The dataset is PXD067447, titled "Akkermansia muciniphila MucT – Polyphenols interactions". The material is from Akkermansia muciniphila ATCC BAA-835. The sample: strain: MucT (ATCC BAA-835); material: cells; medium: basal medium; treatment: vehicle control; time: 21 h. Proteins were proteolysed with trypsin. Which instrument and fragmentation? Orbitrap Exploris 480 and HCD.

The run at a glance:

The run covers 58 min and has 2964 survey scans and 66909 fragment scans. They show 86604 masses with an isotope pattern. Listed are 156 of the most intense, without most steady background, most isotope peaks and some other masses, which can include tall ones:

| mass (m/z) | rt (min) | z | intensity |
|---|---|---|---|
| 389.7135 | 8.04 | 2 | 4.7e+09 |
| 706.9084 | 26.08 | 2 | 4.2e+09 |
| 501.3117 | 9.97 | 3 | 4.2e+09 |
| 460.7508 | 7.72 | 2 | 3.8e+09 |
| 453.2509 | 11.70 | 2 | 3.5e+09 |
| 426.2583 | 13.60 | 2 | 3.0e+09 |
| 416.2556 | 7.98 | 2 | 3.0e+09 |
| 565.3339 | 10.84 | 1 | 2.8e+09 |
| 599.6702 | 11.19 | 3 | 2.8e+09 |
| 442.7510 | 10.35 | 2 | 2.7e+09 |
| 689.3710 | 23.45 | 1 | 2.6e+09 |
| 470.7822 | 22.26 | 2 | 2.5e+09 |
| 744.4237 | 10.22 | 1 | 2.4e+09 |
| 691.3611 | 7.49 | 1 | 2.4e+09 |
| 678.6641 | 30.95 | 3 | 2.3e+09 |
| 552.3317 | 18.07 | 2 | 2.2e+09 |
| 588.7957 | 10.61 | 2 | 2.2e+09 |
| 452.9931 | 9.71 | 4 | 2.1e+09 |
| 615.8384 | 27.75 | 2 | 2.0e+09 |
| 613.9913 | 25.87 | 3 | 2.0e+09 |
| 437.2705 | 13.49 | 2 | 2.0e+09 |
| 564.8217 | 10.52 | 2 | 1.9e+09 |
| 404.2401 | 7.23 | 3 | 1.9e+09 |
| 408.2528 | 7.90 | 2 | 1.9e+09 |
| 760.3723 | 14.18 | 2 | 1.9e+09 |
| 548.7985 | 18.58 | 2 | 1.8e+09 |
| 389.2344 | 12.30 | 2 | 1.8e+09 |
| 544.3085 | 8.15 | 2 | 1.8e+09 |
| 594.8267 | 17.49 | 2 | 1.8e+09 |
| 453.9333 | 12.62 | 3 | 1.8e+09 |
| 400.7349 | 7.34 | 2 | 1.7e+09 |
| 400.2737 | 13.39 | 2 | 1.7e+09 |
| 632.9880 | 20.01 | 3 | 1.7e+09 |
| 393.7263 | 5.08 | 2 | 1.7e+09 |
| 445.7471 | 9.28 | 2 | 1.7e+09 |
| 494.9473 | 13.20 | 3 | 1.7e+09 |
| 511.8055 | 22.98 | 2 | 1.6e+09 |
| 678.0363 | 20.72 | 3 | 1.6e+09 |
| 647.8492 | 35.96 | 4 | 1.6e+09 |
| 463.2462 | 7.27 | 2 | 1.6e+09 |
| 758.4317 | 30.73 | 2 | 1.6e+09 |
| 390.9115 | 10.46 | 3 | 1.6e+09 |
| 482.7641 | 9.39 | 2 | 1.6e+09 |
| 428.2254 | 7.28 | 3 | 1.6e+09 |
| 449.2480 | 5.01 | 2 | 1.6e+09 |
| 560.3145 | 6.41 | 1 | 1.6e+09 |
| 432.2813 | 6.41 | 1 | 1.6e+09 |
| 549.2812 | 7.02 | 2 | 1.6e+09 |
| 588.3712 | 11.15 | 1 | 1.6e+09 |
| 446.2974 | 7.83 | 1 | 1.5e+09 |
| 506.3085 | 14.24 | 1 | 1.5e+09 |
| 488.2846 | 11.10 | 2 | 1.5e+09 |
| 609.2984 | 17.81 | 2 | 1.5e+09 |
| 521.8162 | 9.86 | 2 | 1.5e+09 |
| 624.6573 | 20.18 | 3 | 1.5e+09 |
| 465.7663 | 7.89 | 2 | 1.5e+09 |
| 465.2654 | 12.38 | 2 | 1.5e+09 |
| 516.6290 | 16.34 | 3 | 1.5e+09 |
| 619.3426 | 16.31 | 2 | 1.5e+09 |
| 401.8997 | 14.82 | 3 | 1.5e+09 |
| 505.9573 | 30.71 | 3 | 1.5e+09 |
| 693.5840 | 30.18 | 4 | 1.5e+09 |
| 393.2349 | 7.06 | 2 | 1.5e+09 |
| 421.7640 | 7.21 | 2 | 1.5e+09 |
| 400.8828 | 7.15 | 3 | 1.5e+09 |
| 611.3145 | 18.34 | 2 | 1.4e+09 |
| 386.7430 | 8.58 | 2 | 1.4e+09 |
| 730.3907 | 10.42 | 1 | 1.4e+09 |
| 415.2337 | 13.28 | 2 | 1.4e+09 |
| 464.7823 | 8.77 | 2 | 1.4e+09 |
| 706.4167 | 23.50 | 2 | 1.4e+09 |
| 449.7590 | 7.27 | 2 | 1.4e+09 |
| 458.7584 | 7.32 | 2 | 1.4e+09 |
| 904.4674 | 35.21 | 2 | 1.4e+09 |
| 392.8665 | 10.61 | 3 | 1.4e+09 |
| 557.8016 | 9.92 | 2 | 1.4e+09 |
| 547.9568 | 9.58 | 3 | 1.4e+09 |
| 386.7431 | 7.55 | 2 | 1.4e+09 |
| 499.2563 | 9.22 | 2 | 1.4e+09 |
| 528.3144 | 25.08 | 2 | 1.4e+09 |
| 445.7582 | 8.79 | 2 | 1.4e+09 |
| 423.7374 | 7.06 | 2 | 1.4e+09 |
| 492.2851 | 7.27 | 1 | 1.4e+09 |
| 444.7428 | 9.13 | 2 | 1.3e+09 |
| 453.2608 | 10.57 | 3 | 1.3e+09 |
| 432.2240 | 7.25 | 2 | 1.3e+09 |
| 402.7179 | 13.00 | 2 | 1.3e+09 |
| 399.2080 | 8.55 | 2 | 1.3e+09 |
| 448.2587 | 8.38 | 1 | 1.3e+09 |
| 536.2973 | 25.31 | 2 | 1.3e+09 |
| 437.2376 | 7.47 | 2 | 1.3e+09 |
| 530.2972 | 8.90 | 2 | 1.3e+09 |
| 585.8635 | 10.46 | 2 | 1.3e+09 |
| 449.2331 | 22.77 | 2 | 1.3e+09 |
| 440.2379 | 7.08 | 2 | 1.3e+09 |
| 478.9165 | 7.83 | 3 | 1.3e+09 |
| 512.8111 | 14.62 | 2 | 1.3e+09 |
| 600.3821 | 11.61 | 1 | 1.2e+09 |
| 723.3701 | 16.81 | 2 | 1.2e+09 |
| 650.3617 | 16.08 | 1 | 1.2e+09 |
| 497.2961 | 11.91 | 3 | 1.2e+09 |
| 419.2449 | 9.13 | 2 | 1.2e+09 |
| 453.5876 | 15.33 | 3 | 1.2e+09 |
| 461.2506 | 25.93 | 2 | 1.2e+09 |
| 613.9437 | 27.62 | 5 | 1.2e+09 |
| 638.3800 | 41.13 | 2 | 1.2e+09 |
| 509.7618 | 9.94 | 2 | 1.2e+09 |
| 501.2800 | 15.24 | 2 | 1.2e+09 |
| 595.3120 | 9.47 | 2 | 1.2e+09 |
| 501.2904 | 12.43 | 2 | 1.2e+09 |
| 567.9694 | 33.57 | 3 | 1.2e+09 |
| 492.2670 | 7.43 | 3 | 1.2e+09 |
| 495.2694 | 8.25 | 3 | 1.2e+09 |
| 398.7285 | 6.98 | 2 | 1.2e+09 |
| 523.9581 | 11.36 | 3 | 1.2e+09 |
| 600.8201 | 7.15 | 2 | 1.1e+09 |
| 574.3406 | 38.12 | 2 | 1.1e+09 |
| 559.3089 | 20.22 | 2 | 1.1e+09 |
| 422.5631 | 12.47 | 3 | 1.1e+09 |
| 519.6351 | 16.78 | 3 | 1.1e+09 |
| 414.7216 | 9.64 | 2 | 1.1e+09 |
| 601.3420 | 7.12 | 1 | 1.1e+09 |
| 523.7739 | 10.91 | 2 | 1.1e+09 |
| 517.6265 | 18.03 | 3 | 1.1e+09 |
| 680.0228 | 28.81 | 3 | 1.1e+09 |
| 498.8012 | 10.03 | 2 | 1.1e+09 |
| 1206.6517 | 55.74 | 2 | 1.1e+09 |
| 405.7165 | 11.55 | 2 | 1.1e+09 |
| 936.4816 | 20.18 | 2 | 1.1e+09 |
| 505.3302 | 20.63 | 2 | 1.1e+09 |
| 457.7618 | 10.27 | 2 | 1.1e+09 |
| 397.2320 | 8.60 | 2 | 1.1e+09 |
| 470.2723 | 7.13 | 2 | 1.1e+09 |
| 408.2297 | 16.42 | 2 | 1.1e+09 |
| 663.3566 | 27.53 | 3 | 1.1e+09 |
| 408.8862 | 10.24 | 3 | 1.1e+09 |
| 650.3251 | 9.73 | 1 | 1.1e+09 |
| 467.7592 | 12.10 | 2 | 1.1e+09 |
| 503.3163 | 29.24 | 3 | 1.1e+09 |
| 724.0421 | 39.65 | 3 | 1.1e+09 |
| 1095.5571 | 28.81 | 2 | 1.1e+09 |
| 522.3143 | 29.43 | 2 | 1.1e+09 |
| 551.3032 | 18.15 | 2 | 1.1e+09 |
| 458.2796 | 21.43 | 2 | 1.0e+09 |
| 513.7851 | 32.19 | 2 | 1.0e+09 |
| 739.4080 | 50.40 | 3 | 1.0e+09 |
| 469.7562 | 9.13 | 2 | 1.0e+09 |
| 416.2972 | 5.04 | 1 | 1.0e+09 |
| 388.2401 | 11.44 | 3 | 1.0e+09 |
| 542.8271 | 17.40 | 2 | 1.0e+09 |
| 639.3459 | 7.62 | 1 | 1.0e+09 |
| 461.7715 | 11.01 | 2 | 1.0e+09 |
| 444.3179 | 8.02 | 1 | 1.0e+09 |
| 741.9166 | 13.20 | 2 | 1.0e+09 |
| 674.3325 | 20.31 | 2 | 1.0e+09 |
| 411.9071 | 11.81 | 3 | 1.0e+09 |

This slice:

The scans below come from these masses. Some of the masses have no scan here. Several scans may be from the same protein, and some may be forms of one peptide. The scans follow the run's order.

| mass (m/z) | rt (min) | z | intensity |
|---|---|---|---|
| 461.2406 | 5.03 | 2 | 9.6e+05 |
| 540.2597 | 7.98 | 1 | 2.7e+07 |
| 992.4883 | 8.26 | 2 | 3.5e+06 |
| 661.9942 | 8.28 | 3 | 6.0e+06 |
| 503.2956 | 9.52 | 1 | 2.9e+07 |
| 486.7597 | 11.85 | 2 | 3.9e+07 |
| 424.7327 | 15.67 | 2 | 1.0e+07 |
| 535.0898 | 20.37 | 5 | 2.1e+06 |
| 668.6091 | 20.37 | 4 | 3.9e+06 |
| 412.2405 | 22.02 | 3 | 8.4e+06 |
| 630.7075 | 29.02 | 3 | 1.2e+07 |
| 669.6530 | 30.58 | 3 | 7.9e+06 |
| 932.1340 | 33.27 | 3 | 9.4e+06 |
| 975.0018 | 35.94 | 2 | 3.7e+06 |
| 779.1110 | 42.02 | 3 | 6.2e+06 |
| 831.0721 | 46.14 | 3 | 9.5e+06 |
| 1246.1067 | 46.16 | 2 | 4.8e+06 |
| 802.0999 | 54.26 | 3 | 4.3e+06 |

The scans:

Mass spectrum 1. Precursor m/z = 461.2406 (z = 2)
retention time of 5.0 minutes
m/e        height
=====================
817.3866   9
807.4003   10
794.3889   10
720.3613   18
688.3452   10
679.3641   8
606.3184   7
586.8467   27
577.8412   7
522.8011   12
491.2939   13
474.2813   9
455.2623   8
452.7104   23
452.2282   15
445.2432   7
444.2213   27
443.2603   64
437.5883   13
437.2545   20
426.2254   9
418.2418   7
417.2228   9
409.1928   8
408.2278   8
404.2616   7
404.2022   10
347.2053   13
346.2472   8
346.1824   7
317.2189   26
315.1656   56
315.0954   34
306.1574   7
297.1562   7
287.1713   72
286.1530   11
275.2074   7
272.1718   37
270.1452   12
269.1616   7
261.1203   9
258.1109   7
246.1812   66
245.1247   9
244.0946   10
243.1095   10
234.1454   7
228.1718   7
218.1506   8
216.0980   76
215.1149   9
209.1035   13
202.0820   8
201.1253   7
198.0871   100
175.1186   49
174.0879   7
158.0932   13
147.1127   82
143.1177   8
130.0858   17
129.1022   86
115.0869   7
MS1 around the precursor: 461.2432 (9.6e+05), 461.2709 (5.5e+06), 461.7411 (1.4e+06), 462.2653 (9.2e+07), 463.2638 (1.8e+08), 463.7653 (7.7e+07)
Fragment ions: no assignments
Match: unassigned

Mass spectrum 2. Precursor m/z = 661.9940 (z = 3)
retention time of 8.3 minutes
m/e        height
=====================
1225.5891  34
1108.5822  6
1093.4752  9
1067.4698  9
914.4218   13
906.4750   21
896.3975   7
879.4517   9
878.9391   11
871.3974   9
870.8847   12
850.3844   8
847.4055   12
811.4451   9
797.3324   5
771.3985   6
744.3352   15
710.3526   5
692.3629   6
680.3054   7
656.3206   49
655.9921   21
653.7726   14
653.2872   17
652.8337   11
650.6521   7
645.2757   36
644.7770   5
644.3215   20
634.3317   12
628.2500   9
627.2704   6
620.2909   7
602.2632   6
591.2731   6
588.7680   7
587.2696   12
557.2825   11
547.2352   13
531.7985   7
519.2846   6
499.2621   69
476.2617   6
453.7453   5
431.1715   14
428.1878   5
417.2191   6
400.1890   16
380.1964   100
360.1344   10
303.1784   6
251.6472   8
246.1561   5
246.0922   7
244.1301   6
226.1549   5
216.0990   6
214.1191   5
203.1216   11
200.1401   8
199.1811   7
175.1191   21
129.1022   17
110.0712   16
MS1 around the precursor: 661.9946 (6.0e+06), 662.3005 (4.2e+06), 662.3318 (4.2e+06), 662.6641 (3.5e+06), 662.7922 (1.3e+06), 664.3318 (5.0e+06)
Fragment ions: 175.1191 y1, 251.6472 y4^2, 380.1964 y7^2, 587.2696 y12^2, 680.3054 y14^2, 744.3352 y16^2, 811.4451 b8, 1225.5891 b13, 870.8847 y18-17^2, 199.1811 a2, 655.9921 precursor-18^3, 656.3206 precursor-17^3
Match: LLNRGAGENGAGDGAERNGR
Confidence in the match: 0.90
Runners-up: -
Source protein: AsmA-like C-terminal domain-containing protein (Amuc_1323, B2UKM4)

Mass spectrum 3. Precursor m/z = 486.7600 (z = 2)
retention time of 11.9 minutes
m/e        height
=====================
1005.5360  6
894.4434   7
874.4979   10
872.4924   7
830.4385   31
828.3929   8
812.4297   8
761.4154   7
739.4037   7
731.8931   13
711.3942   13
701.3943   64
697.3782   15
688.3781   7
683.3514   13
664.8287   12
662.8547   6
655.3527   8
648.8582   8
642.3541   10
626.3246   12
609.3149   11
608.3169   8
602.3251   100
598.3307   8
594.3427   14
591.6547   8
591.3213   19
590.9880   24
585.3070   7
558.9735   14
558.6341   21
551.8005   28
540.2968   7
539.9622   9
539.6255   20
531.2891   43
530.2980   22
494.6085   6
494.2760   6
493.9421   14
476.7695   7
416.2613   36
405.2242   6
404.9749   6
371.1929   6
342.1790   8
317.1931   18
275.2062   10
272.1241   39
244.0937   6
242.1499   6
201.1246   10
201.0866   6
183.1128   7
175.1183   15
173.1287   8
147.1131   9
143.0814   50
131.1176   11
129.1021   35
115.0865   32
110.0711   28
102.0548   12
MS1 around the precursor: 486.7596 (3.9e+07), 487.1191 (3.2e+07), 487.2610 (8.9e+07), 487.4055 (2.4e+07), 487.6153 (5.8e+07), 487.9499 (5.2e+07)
Fragment ions: 175.1183 y1, 317.1931 y3, 416.2613 y4, 531.2891 y5, 602.3251 y6, 701.3943 y7, 830.4385 y8, 143.0814 b2, 272.1241 b3, 371.1929 b4, 812.4297 y8-18, 115.0865 a2, 201.0866 internal AE, 242.1499 internal VAA, 102.0548 immonium E
Match: AAEVADVAAR
Confidence in the match: 0.99
Runners-up: -
Source protein: AsmA-like C-terminal domain-containing protein (Amuc_1323, B2UKM4)

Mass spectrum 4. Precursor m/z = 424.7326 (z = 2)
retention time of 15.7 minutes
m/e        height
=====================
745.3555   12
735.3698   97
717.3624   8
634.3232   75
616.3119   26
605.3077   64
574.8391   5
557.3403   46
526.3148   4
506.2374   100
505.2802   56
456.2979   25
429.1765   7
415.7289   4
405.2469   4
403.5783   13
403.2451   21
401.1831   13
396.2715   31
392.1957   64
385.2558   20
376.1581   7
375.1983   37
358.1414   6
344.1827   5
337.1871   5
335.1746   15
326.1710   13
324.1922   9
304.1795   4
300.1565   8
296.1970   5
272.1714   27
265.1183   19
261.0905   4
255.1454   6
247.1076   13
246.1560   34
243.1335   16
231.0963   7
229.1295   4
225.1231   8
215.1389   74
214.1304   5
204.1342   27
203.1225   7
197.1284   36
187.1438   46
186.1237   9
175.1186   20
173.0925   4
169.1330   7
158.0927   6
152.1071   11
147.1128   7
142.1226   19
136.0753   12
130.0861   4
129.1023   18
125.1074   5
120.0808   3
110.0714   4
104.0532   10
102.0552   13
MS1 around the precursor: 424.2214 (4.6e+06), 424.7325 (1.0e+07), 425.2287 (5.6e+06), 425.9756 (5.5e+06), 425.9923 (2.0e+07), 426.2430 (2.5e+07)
Fragment ions: 147.1128 y1, 204.1342 y2, 335.1746 y3, 392.1957 y4, 505.2802 y5, 634.3232 y6, 735.3698 y7, 215.1389 b2, 344.1827 b3, 129.1023 y1-18, 130.0861 y1-17, 186.1237 y2-18, 616.3119 y6-18, 717.3624 y7-18, 197.1284 b2-18, 326.1710 b3-18, 187.1438 a2, 415.7289 precursor-18^2, 225.1231 internal EI-18, 231.0963 internal TE, 243.1335 internal EI, 300.1565 internal EIG, 102.0552 immonium E, 104.0532 immonium M
Match: LTEIGMGK
Confidence in the match: 0.99
Runners-up: -
Source protein: AsmA-like C-terminal domain-containing protein (Amuc_1323, B2UKM4)

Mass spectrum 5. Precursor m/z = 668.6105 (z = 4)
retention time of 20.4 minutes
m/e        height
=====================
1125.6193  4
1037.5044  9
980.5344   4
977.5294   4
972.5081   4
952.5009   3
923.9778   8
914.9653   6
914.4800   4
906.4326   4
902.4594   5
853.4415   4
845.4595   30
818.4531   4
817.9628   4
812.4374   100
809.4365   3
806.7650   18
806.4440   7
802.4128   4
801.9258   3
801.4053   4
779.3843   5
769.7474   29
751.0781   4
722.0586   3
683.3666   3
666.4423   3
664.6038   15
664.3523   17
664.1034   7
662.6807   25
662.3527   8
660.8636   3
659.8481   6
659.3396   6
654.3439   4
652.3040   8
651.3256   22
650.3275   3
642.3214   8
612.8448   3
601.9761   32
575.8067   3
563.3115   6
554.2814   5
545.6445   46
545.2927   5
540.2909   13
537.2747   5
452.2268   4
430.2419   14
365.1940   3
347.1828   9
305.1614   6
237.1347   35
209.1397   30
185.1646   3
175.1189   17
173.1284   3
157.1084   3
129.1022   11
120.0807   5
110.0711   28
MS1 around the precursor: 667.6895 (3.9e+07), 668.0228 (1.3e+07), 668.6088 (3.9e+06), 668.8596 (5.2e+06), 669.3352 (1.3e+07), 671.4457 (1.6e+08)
Fragment ions: 175.1189 y1, 683.3666 y14^2, 817.9628 y16^2, 545.6445 y16^3, 1125.6193 y23^2, 769.7474 y24^3, 812.4374 y25^3, 845.4595 y26^3, 237.1347 b2, 365.1940 b3, 1037.5044 b11, 650.3275 b20^3, 809.4365 b25^3, 157.1084 y1-18, 980.5344 y20-17^2, 347.1828 b3-18, 209.1397 a2, 664.1034 precursor-18^4, 664.3523 precursor-17^4, 110.0711 immonium H, 664.6038 precursor-17^4+i
Match: HVQGSVSGGIDLRGGRDGVTHVAGLAR
Confidence in the match: 0.90
Runners-up: -
Source protein: AsmA-like C-terminal domain-containing protein (Amuc_1323, B2UKM4)

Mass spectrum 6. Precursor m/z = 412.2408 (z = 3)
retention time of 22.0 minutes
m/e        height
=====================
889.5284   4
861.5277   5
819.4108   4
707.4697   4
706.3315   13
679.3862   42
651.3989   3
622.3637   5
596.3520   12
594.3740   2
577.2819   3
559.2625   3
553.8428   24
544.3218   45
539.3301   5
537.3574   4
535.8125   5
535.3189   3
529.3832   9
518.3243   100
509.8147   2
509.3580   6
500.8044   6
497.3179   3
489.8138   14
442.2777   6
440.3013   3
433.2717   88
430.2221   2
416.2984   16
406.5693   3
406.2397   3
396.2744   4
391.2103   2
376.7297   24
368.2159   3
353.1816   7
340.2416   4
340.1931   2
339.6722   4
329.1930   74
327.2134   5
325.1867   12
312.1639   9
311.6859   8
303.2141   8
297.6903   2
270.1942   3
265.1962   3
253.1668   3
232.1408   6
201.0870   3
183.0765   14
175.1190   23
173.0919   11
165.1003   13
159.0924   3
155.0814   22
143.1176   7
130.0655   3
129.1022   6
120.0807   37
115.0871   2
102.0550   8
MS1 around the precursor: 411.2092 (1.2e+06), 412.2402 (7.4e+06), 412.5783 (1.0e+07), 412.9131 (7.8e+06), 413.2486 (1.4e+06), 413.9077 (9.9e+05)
Fragment ions: 175.1190 y1, 303.2141 y2, 416.2984 y3, 529.3832 y4, 265.1962 y4^2, 500.8044 y7^2, 544.3218 y8^2, 391.2103 b3, 577.2819 b4, 706.3315 b5, 819.4108 b6, 535.3189 y8-18^2, 535.8125 y8-17^2, 406.2397 precursor-18^3, 406.5693 precursor-17^3, 430.2221 internal SRW, 559.2625 internal SRWE, 102.0550 immonium E, 120.0807 immonium F, 159.0924 immonium W
Match: FSRWELLKR
Confidence in the match: 0.99
Runners-up: -
Source protein: AsmA-like C-terminal domain-containing protein (Amuc_1323, B2UKM4)

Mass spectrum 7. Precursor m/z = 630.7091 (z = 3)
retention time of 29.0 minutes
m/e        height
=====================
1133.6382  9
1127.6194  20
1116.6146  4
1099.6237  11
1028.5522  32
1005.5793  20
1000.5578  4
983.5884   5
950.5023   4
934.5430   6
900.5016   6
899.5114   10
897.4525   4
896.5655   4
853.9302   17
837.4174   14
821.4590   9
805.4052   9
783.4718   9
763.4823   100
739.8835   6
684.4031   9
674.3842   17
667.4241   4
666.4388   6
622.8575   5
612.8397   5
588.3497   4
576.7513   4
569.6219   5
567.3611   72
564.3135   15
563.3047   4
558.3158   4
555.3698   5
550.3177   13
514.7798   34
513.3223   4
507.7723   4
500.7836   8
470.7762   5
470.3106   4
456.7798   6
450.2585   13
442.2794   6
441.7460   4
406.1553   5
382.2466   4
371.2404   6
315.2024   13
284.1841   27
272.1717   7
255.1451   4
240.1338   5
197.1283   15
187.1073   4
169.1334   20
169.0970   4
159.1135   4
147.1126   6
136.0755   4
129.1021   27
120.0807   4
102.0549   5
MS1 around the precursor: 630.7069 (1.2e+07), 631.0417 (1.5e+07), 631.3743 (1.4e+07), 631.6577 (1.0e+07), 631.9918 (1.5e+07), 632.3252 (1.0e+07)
Fragment ions: 272.1717 y2, 371.2404 y3, 470.3106 y4, 567.3611 y5, 284.1841 y5^2, 763.4823 y7, 382.2466 y7^2, 899.5114 b8, 450.2585 b8^2, 1028.5522 b9, 514.7798 b9^2, 1127.6194 b10, 564.3135 b10^2, 612.8397 b11^2, 255.1451 y2-17, 441.7460 b8-17^2, 1000.5578 a9, 1099.6237 a10, 169.0970 internal PA, 169.1334 internal VP-28, 197.1283 internal VP, 240.1338 internal PAA, 102.0549 immonium E, 120.0807 immonium F
Match: KFRIPAADEVPVPVVPR
Confidence in the match: 0.90
Runners-up: -
Source protein: AsmA-like C-terminal domain-containing protein (Amuc_1323, B2UKM4)
Apparently also in the isolation window: VSPMDENHSIVEIAVPR, charge 3, m/z 631.66; its peaks: 187.1073 b2, 442.2794 y4, 684.4031 y6, 783.4718 y7, 983.5884 y9

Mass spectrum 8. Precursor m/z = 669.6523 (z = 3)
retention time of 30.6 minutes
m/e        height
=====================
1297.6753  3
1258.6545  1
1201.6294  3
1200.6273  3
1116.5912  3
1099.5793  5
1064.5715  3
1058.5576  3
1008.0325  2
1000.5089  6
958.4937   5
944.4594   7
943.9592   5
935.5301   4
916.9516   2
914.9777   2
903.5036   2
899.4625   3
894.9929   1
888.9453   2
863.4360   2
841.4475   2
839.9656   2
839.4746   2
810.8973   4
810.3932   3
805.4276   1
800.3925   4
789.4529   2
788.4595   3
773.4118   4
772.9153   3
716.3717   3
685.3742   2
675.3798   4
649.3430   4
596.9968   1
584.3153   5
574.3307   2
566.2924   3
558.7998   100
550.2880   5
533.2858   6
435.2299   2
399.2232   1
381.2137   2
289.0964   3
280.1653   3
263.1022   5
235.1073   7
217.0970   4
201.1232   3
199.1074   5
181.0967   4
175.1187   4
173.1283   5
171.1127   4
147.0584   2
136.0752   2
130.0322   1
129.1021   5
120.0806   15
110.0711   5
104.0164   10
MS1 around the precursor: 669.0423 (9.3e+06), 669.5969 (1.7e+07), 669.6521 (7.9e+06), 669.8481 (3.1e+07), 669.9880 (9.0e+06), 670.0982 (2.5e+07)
Fragment ions: 175.1187 y1, 574.3307 y5, 675.3798 y6, 788.4595 y7, 935.5301 y8, 1064.5715 y9, 1201.6294 y10, 1258.6545 y11, 810.3932 y14^2, 916.9516 y17^2, 289.0964 b3, 147.0584 a1, 110.0711 immonium H, 120.0806 immonium F, 810.8973 y14^2+i
Match: C[+71.0371]GGVTMEGHEFLTSLQAR
Confidence in the match: 0.75
Runners-up: -
Source protein: AsmA-like C-terminal domain-containing protein (Amuc_1323, B2UKM4), if the peptide is right

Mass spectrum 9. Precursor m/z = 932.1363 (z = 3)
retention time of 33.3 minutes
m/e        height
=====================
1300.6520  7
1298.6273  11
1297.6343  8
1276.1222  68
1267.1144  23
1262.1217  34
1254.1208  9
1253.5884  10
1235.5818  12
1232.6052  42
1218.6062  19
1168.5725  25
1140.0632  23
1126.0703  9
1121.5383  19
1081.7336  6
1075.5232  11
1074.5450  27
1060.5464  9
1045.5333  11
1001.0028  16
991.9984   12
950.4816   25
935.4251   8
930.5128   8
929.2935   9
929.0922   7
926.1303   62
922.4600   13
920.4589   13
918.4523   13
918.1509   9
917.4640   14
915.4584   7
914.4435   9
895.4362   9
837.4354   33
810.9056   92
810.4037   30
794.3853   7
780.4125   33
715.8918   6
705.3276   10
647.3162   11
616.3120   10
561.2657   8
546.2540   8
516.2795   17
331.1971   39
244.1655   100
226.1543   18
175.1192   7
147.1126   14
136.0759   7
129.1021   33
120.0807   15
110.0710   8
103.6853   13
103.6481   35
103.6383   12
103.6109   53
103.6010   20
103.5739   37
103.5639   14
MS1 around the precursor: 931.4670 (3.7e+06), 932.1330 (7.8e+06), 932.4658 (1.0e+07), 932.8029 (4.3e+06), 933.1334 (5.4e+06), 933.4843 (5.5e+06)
Fragment ions: 147.1126 y1, 244.1655 y2, 331.1971 y3, 516.2795 y5, 647.3162 y6, 794.3853 y7, 895.4362 y8, 1121.5383 y10, 561.2657 y10^2, 1235.5818 y11, 1045.5333 y18^2, 705.3276 b6, 935.4251 b8, 715.8918 b12^2, 780.4125 b13^2, 837.4354 b14^2, 950.4816 b16^2, 1001.0028 b17^2, 1074.5450 b18^2, 1140.0632 b19^2, 1168.5725 b20^2, 1232.6052 b21^2, 1276.1222 b22^2, 129.1021 y1-18, 226.1543 y2-18, 1300.6520 b11-17, 991.9984 b17-18^2, 1267.1144 b22-18^2, 926.1303 precursor-18^3, 120.0807 immonium F
Match: GFSRQETERLLLENPETFMGQSPK
Confidence in the match: 0.99
Runners-up: -
Source protein: TatD-related deoxyribonuclease (Amuc_0988, B2UQT2)

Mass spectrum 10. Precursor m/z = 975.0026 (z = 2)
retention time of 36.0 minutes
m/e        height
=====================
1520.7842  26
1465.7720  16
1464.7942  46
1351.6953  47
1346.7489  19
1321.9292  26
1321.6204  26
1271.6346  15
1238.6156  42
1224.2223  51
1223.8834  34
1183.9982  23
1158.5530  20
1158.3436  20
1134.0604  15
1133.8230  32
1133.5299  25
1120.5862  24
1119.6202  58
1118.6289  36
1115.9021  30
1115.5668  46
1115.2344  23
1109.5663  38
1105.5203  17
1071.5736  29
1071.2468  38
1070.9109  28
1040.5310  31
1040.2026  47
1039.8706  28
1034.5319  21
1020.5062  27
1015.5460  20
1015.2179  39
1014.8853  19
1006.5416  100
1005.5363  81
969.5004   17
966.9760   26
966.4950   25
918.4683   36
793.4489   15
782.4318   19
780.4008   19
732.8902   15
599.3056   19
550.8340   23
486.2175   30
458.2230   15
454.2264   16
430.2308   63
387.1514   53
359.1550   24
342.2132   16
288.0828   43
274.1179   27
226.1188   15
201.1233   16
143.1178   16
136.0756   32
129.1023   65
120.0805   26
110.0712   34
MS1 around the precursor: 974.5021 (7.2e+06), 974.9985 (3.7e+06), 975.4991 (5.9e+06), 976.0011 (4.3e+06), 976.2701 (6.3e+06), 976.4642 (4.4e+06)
Fragment ions: 793.4489 y6, 1005.5363 y8, 1118.6289 y9, 274.1179 b2, 129.1023 y1-18, 120.0805 immonium F, 1006.5416 y8+i
Match: SWAEENILPDTFRLEK via the M+1 peak
Confidence in the match: 0.65
Runners-up: -
Source protein: AsmA-like C-terminal domain-containing protein (Amuc_1323, B2UKM4), if the peptide is right

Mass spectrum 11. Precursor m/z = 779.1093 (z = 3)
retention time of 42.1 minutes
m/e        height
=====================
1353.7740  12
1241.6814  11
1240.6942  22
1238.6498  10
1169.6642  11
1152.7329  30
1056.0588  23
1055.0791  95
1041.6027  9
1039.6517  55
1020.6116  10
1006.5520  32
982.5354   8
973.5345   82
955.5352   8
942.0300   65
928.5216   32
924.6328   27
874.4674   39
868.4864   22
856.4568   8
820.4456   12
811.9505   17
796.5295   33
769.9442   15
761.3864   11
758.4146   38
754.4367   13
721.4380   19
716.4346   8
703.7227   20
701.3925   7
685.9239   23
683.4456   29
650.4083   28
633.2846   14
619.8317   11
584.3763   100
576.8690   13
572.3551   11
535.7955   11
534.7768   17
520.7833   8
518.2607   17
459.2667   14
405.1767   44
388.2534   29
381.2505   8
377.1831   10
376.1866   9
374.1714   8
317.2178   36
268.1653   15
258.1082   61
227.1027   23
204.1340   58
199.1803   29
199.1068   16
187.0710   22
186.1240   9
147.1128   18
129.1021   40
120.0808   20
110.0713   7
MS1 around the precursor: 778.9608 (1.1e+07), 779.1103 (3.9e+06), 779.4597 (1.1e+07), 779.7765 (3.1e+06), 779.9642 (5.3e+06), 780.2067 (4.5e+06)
Fragment ions: 459.2667 y4, 572.3551 y5, 701.3925 y6, 758.4146 y7, 928.5216 y9, 1041.6027 y10, 754.4367 y14^2, 811.9505 y15^2, 868.4864 y16^2, 942.0300 y17^2, 1006.5520 y18^2, 1055.0791 y19^2, 703.7227 y19^3, 199.1803 a2, 374.1714 internal PEF, 376.1866 internal FID, 120.0808 immonium F
Match: LIPEFIDRPNVLGIGEIGLNR
Confidence in the match: 0.99
Runners-up: -
Source protein: TatD-related deoxyribonuclease (Amuc_0988, B2UQT2)
Apparently also in the isolation window: DAAFLDKLVPVALGK, charge 2, m/z 778.96; its peaks: 147.1128 y1, 187.0710 b2, 204.1340 y2, 258.1082 b3, 317.2178 y3, 388.2534 y4, 405.1767 b4, 518.2607 b5, 584.3763 y6, 633.2846 b6, 683.4456 y7, 761.3864 b7, 796.5295 y8, 874.4674 b8, 973.5345 b9, 1039.6517 y10, 1152.7329 y11, 1240.6942 b12, 1353.7740 b13

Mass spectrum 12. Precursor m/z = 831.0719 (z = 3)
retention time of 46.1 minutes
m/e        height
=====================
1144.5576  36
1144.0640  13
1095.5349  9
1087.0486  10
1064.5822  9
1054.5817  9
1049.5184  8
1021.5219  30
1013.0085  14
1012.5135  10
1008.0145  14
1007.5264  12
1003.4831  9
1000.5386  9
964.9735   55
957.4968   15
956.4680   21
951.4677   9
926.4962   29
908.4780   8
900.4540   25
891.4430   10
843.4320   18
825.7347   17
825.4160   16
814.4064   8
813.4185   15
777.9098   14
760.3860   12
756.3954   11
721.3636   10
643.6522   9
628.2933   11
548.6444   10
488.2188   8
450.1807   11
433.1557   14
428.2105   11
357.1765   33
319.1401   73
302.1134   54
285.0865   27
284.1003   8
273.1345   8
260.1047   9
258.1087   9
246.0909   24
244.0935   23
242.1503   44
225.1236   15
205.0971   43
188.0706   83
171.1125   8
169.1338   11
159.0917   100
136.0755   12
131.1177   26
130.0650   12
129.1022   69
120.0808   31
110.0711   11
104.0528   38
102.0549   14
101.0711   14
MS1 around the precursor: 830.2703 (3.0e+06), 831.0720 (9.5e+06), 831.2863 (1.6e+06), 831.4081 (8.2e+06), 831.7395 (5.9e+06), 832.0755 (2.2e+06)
Fragment ions: 205.0971 y1, 319.1401 y2, 450.1807 y3, 242.1503 b2, 357.1765 b3, 428.2105 b4, 628.2933 b6, 756.3954 b7, 813.4185 b8, 926.4962 b9, 1054.5817 b10, 721.3636 b14^2, 777.9098 b15^2, 843.4320 b16^2, 900.4540 b17^2, 964.9735 b18^2, 1021.5219 b19^2, 1144.0640 b21^2, 302.1134 y2-17, 433.1557 y3-17, 225.1236 b2-17, 908.4780 b9-18, 891.4430 b17-18^2, 956.4680 b18-17^2, 1012.5135 b19-18^2, 1013.0085 b19-17^2, 171.1125 internal GL, 244.0935 internal QD, 246.0909 internal MN, 258.1087 internal DAA, 488.2188 internal LMNE, 101.0711 immonium Q, 102.0549 immonium E, 104.0528 immonium M, 159.0917 immonium W
Match: LQDAAEKGLKTGNDLMNELMNW
Confidence in the match: 0.99
Runners-up: -
Source protein: AsmA-like C-terminal domain-containing protein (Amuc_1323, B2UKM4)

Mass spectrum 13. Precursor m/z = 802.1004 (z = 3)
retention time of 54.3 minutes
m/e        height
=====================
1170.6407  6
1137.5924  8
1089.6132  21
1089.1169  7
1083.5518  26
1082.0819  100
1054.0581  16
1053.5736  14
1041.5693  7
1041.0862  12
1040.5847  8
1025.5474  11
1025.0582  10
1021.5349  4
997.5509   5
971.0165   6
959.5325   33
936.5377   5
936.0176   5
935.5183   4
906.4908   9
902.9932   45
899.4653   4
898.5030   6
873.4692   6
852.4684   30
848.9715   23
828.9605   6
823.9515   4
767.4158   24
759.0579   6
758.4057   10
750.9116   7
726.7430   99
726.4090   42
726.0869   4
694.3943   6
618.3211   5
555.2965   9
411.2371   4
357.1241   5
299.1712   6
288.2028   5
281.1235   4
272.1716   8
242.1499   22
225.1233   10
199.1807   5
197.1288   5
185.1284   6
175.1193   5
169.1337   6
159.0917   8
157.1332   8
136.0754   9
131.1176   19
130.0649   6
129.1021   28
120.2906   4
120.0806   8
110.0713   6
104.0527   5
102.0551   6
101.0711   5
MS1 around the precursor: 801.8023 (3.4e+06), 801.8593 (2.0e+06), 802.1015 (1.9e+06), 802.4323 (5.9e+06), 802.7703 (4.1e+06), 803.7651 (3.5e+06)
Fragment ions: 175.1193 y1, 555.2965 y10^2, 767.4158 y14^2, 823.9515 y15^2, 852.4684 y16^2, 902.9932 y17^2, 959.5325 y18^2, 1025.0582 y19^2, 1053.5736 y20^2, 1082.0819 y21^2, 242.1499 b2, 299.1712 b3, 726.4090 b14^2, 758.4057 y14-18^2, 1137.5924 y22-17^2, 225.1233 b2-17, 157.1332 internal LA-28, 169.1337 internal PV-28, 185.1284 internal LA, 197.1288 internal PV, 101.0711 immonium Q, 104.0527 immonium M, 120.0806 immonium F
Match: LQGGMLTGLPVLDRLALFCGSSR
Confidence in the match: 0.99
Runners-up: -
Source protein: AsmA-like C-terminal domain-containing protein (Amuc_1323, B2UKM4)

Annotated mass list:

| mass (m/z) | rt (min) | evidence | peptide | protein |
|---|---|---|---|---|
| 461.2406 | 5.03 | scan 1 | no label | - |
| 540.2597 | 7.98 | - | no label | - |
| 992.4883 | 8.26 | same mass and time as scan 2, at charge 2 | LLNRGAGENGAGDGAERNGR | AsmA-like C-terminal domain-containing protein (B2UKM4) |
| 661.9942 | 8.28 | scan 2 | LLNRGAGENGAGDGAERNGR | AsmA-like C-terminal domain-containing protein (B2UKM4) |
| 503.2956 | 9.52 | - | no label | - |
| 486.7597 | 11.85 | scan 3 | AAEVADVAAR | AsmA-like C-terminal domain-containing protein (B2UKM4) |
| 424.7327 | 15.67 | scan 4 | LTEIGMGK | AsmA-like C-terminal domain-containing protein (B2UKM4) |
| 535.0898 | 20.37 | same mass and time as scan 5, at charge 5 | HVQGSVSGGIDLRGGRDGVTHVAGLAR | AsmA-like C-terminal domain-containing protein (B2UKM4) |
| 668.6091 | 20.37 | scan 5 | HVQGSVSGGIDLRGGRDGVTHVAGLAR | AsmA-like C-terminal domain-containing protein (B2UKM4) |
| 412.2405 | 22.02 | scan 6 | FSRWELLKR | AsmA-like C-terminal domain-containing protein (B2UKM4) |
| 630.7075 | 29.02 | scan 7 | KFRIPAADEVPVPVVPR | AsmA-like C-terminal domain-containing protein (B2UKM4) |
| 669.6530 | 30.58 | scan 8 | C[+71.0371]GGVTMEGHEFLTSLQAR (uncertain) | AsmA-like C-terminal domain-containing protein (B2UKM4), if the peptide is right |
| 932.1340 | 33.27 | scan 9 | GFSRQETERLLLENPETFMGQSPK | TatD-related deoxyribonuclease (B2UQT2) |
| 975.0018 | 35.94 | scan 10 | SWAEENILPDTFRLEK via the M+1 peak (uncertain) | AsmA-like C-terminal domain-containing protein (B2UKM4), if the peptide is right |
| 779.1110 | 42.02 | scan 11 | LIPEFIDRPNVLGIGEIGLNR | TatD-related deoxyribonuclease (B2UQT2) |
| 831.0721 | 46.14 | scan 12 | LQDAAEKGLKTGNDLMNELMNW | AsmA-like C-terminal domain-containing protein (B2UKM4) |
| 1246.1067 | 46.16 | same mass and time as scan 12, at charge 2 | LQDAAEKGLKTGNDLMNELMNW | AsmA-like C-terminal domain-containing protein (B2UKM4) |
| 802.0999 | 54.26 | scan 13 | LQGGMLTGLPVLDRLALFCGSSR | AsmA-like C-terminal domain-containing protein (B2UKM4) |

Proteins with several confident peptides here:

- Scans 2, 3, 4, 5, 6, 7, 12 and 13: 8 peptides of AsmA-like C-terminal domain-containing protein (Amuc_1323, B2UKM4). These scans cover residues 107-115, 282-331 and 443-519 of its 519 residues. Scans 8 and 10 may belong here too.
- Scans 9 and 11: 2 peptides of TatD-related deoxyribonuclease (Amuc_0988, B2UQT2). These scans cover residues 92-112 and 241-264 of its 271 residues.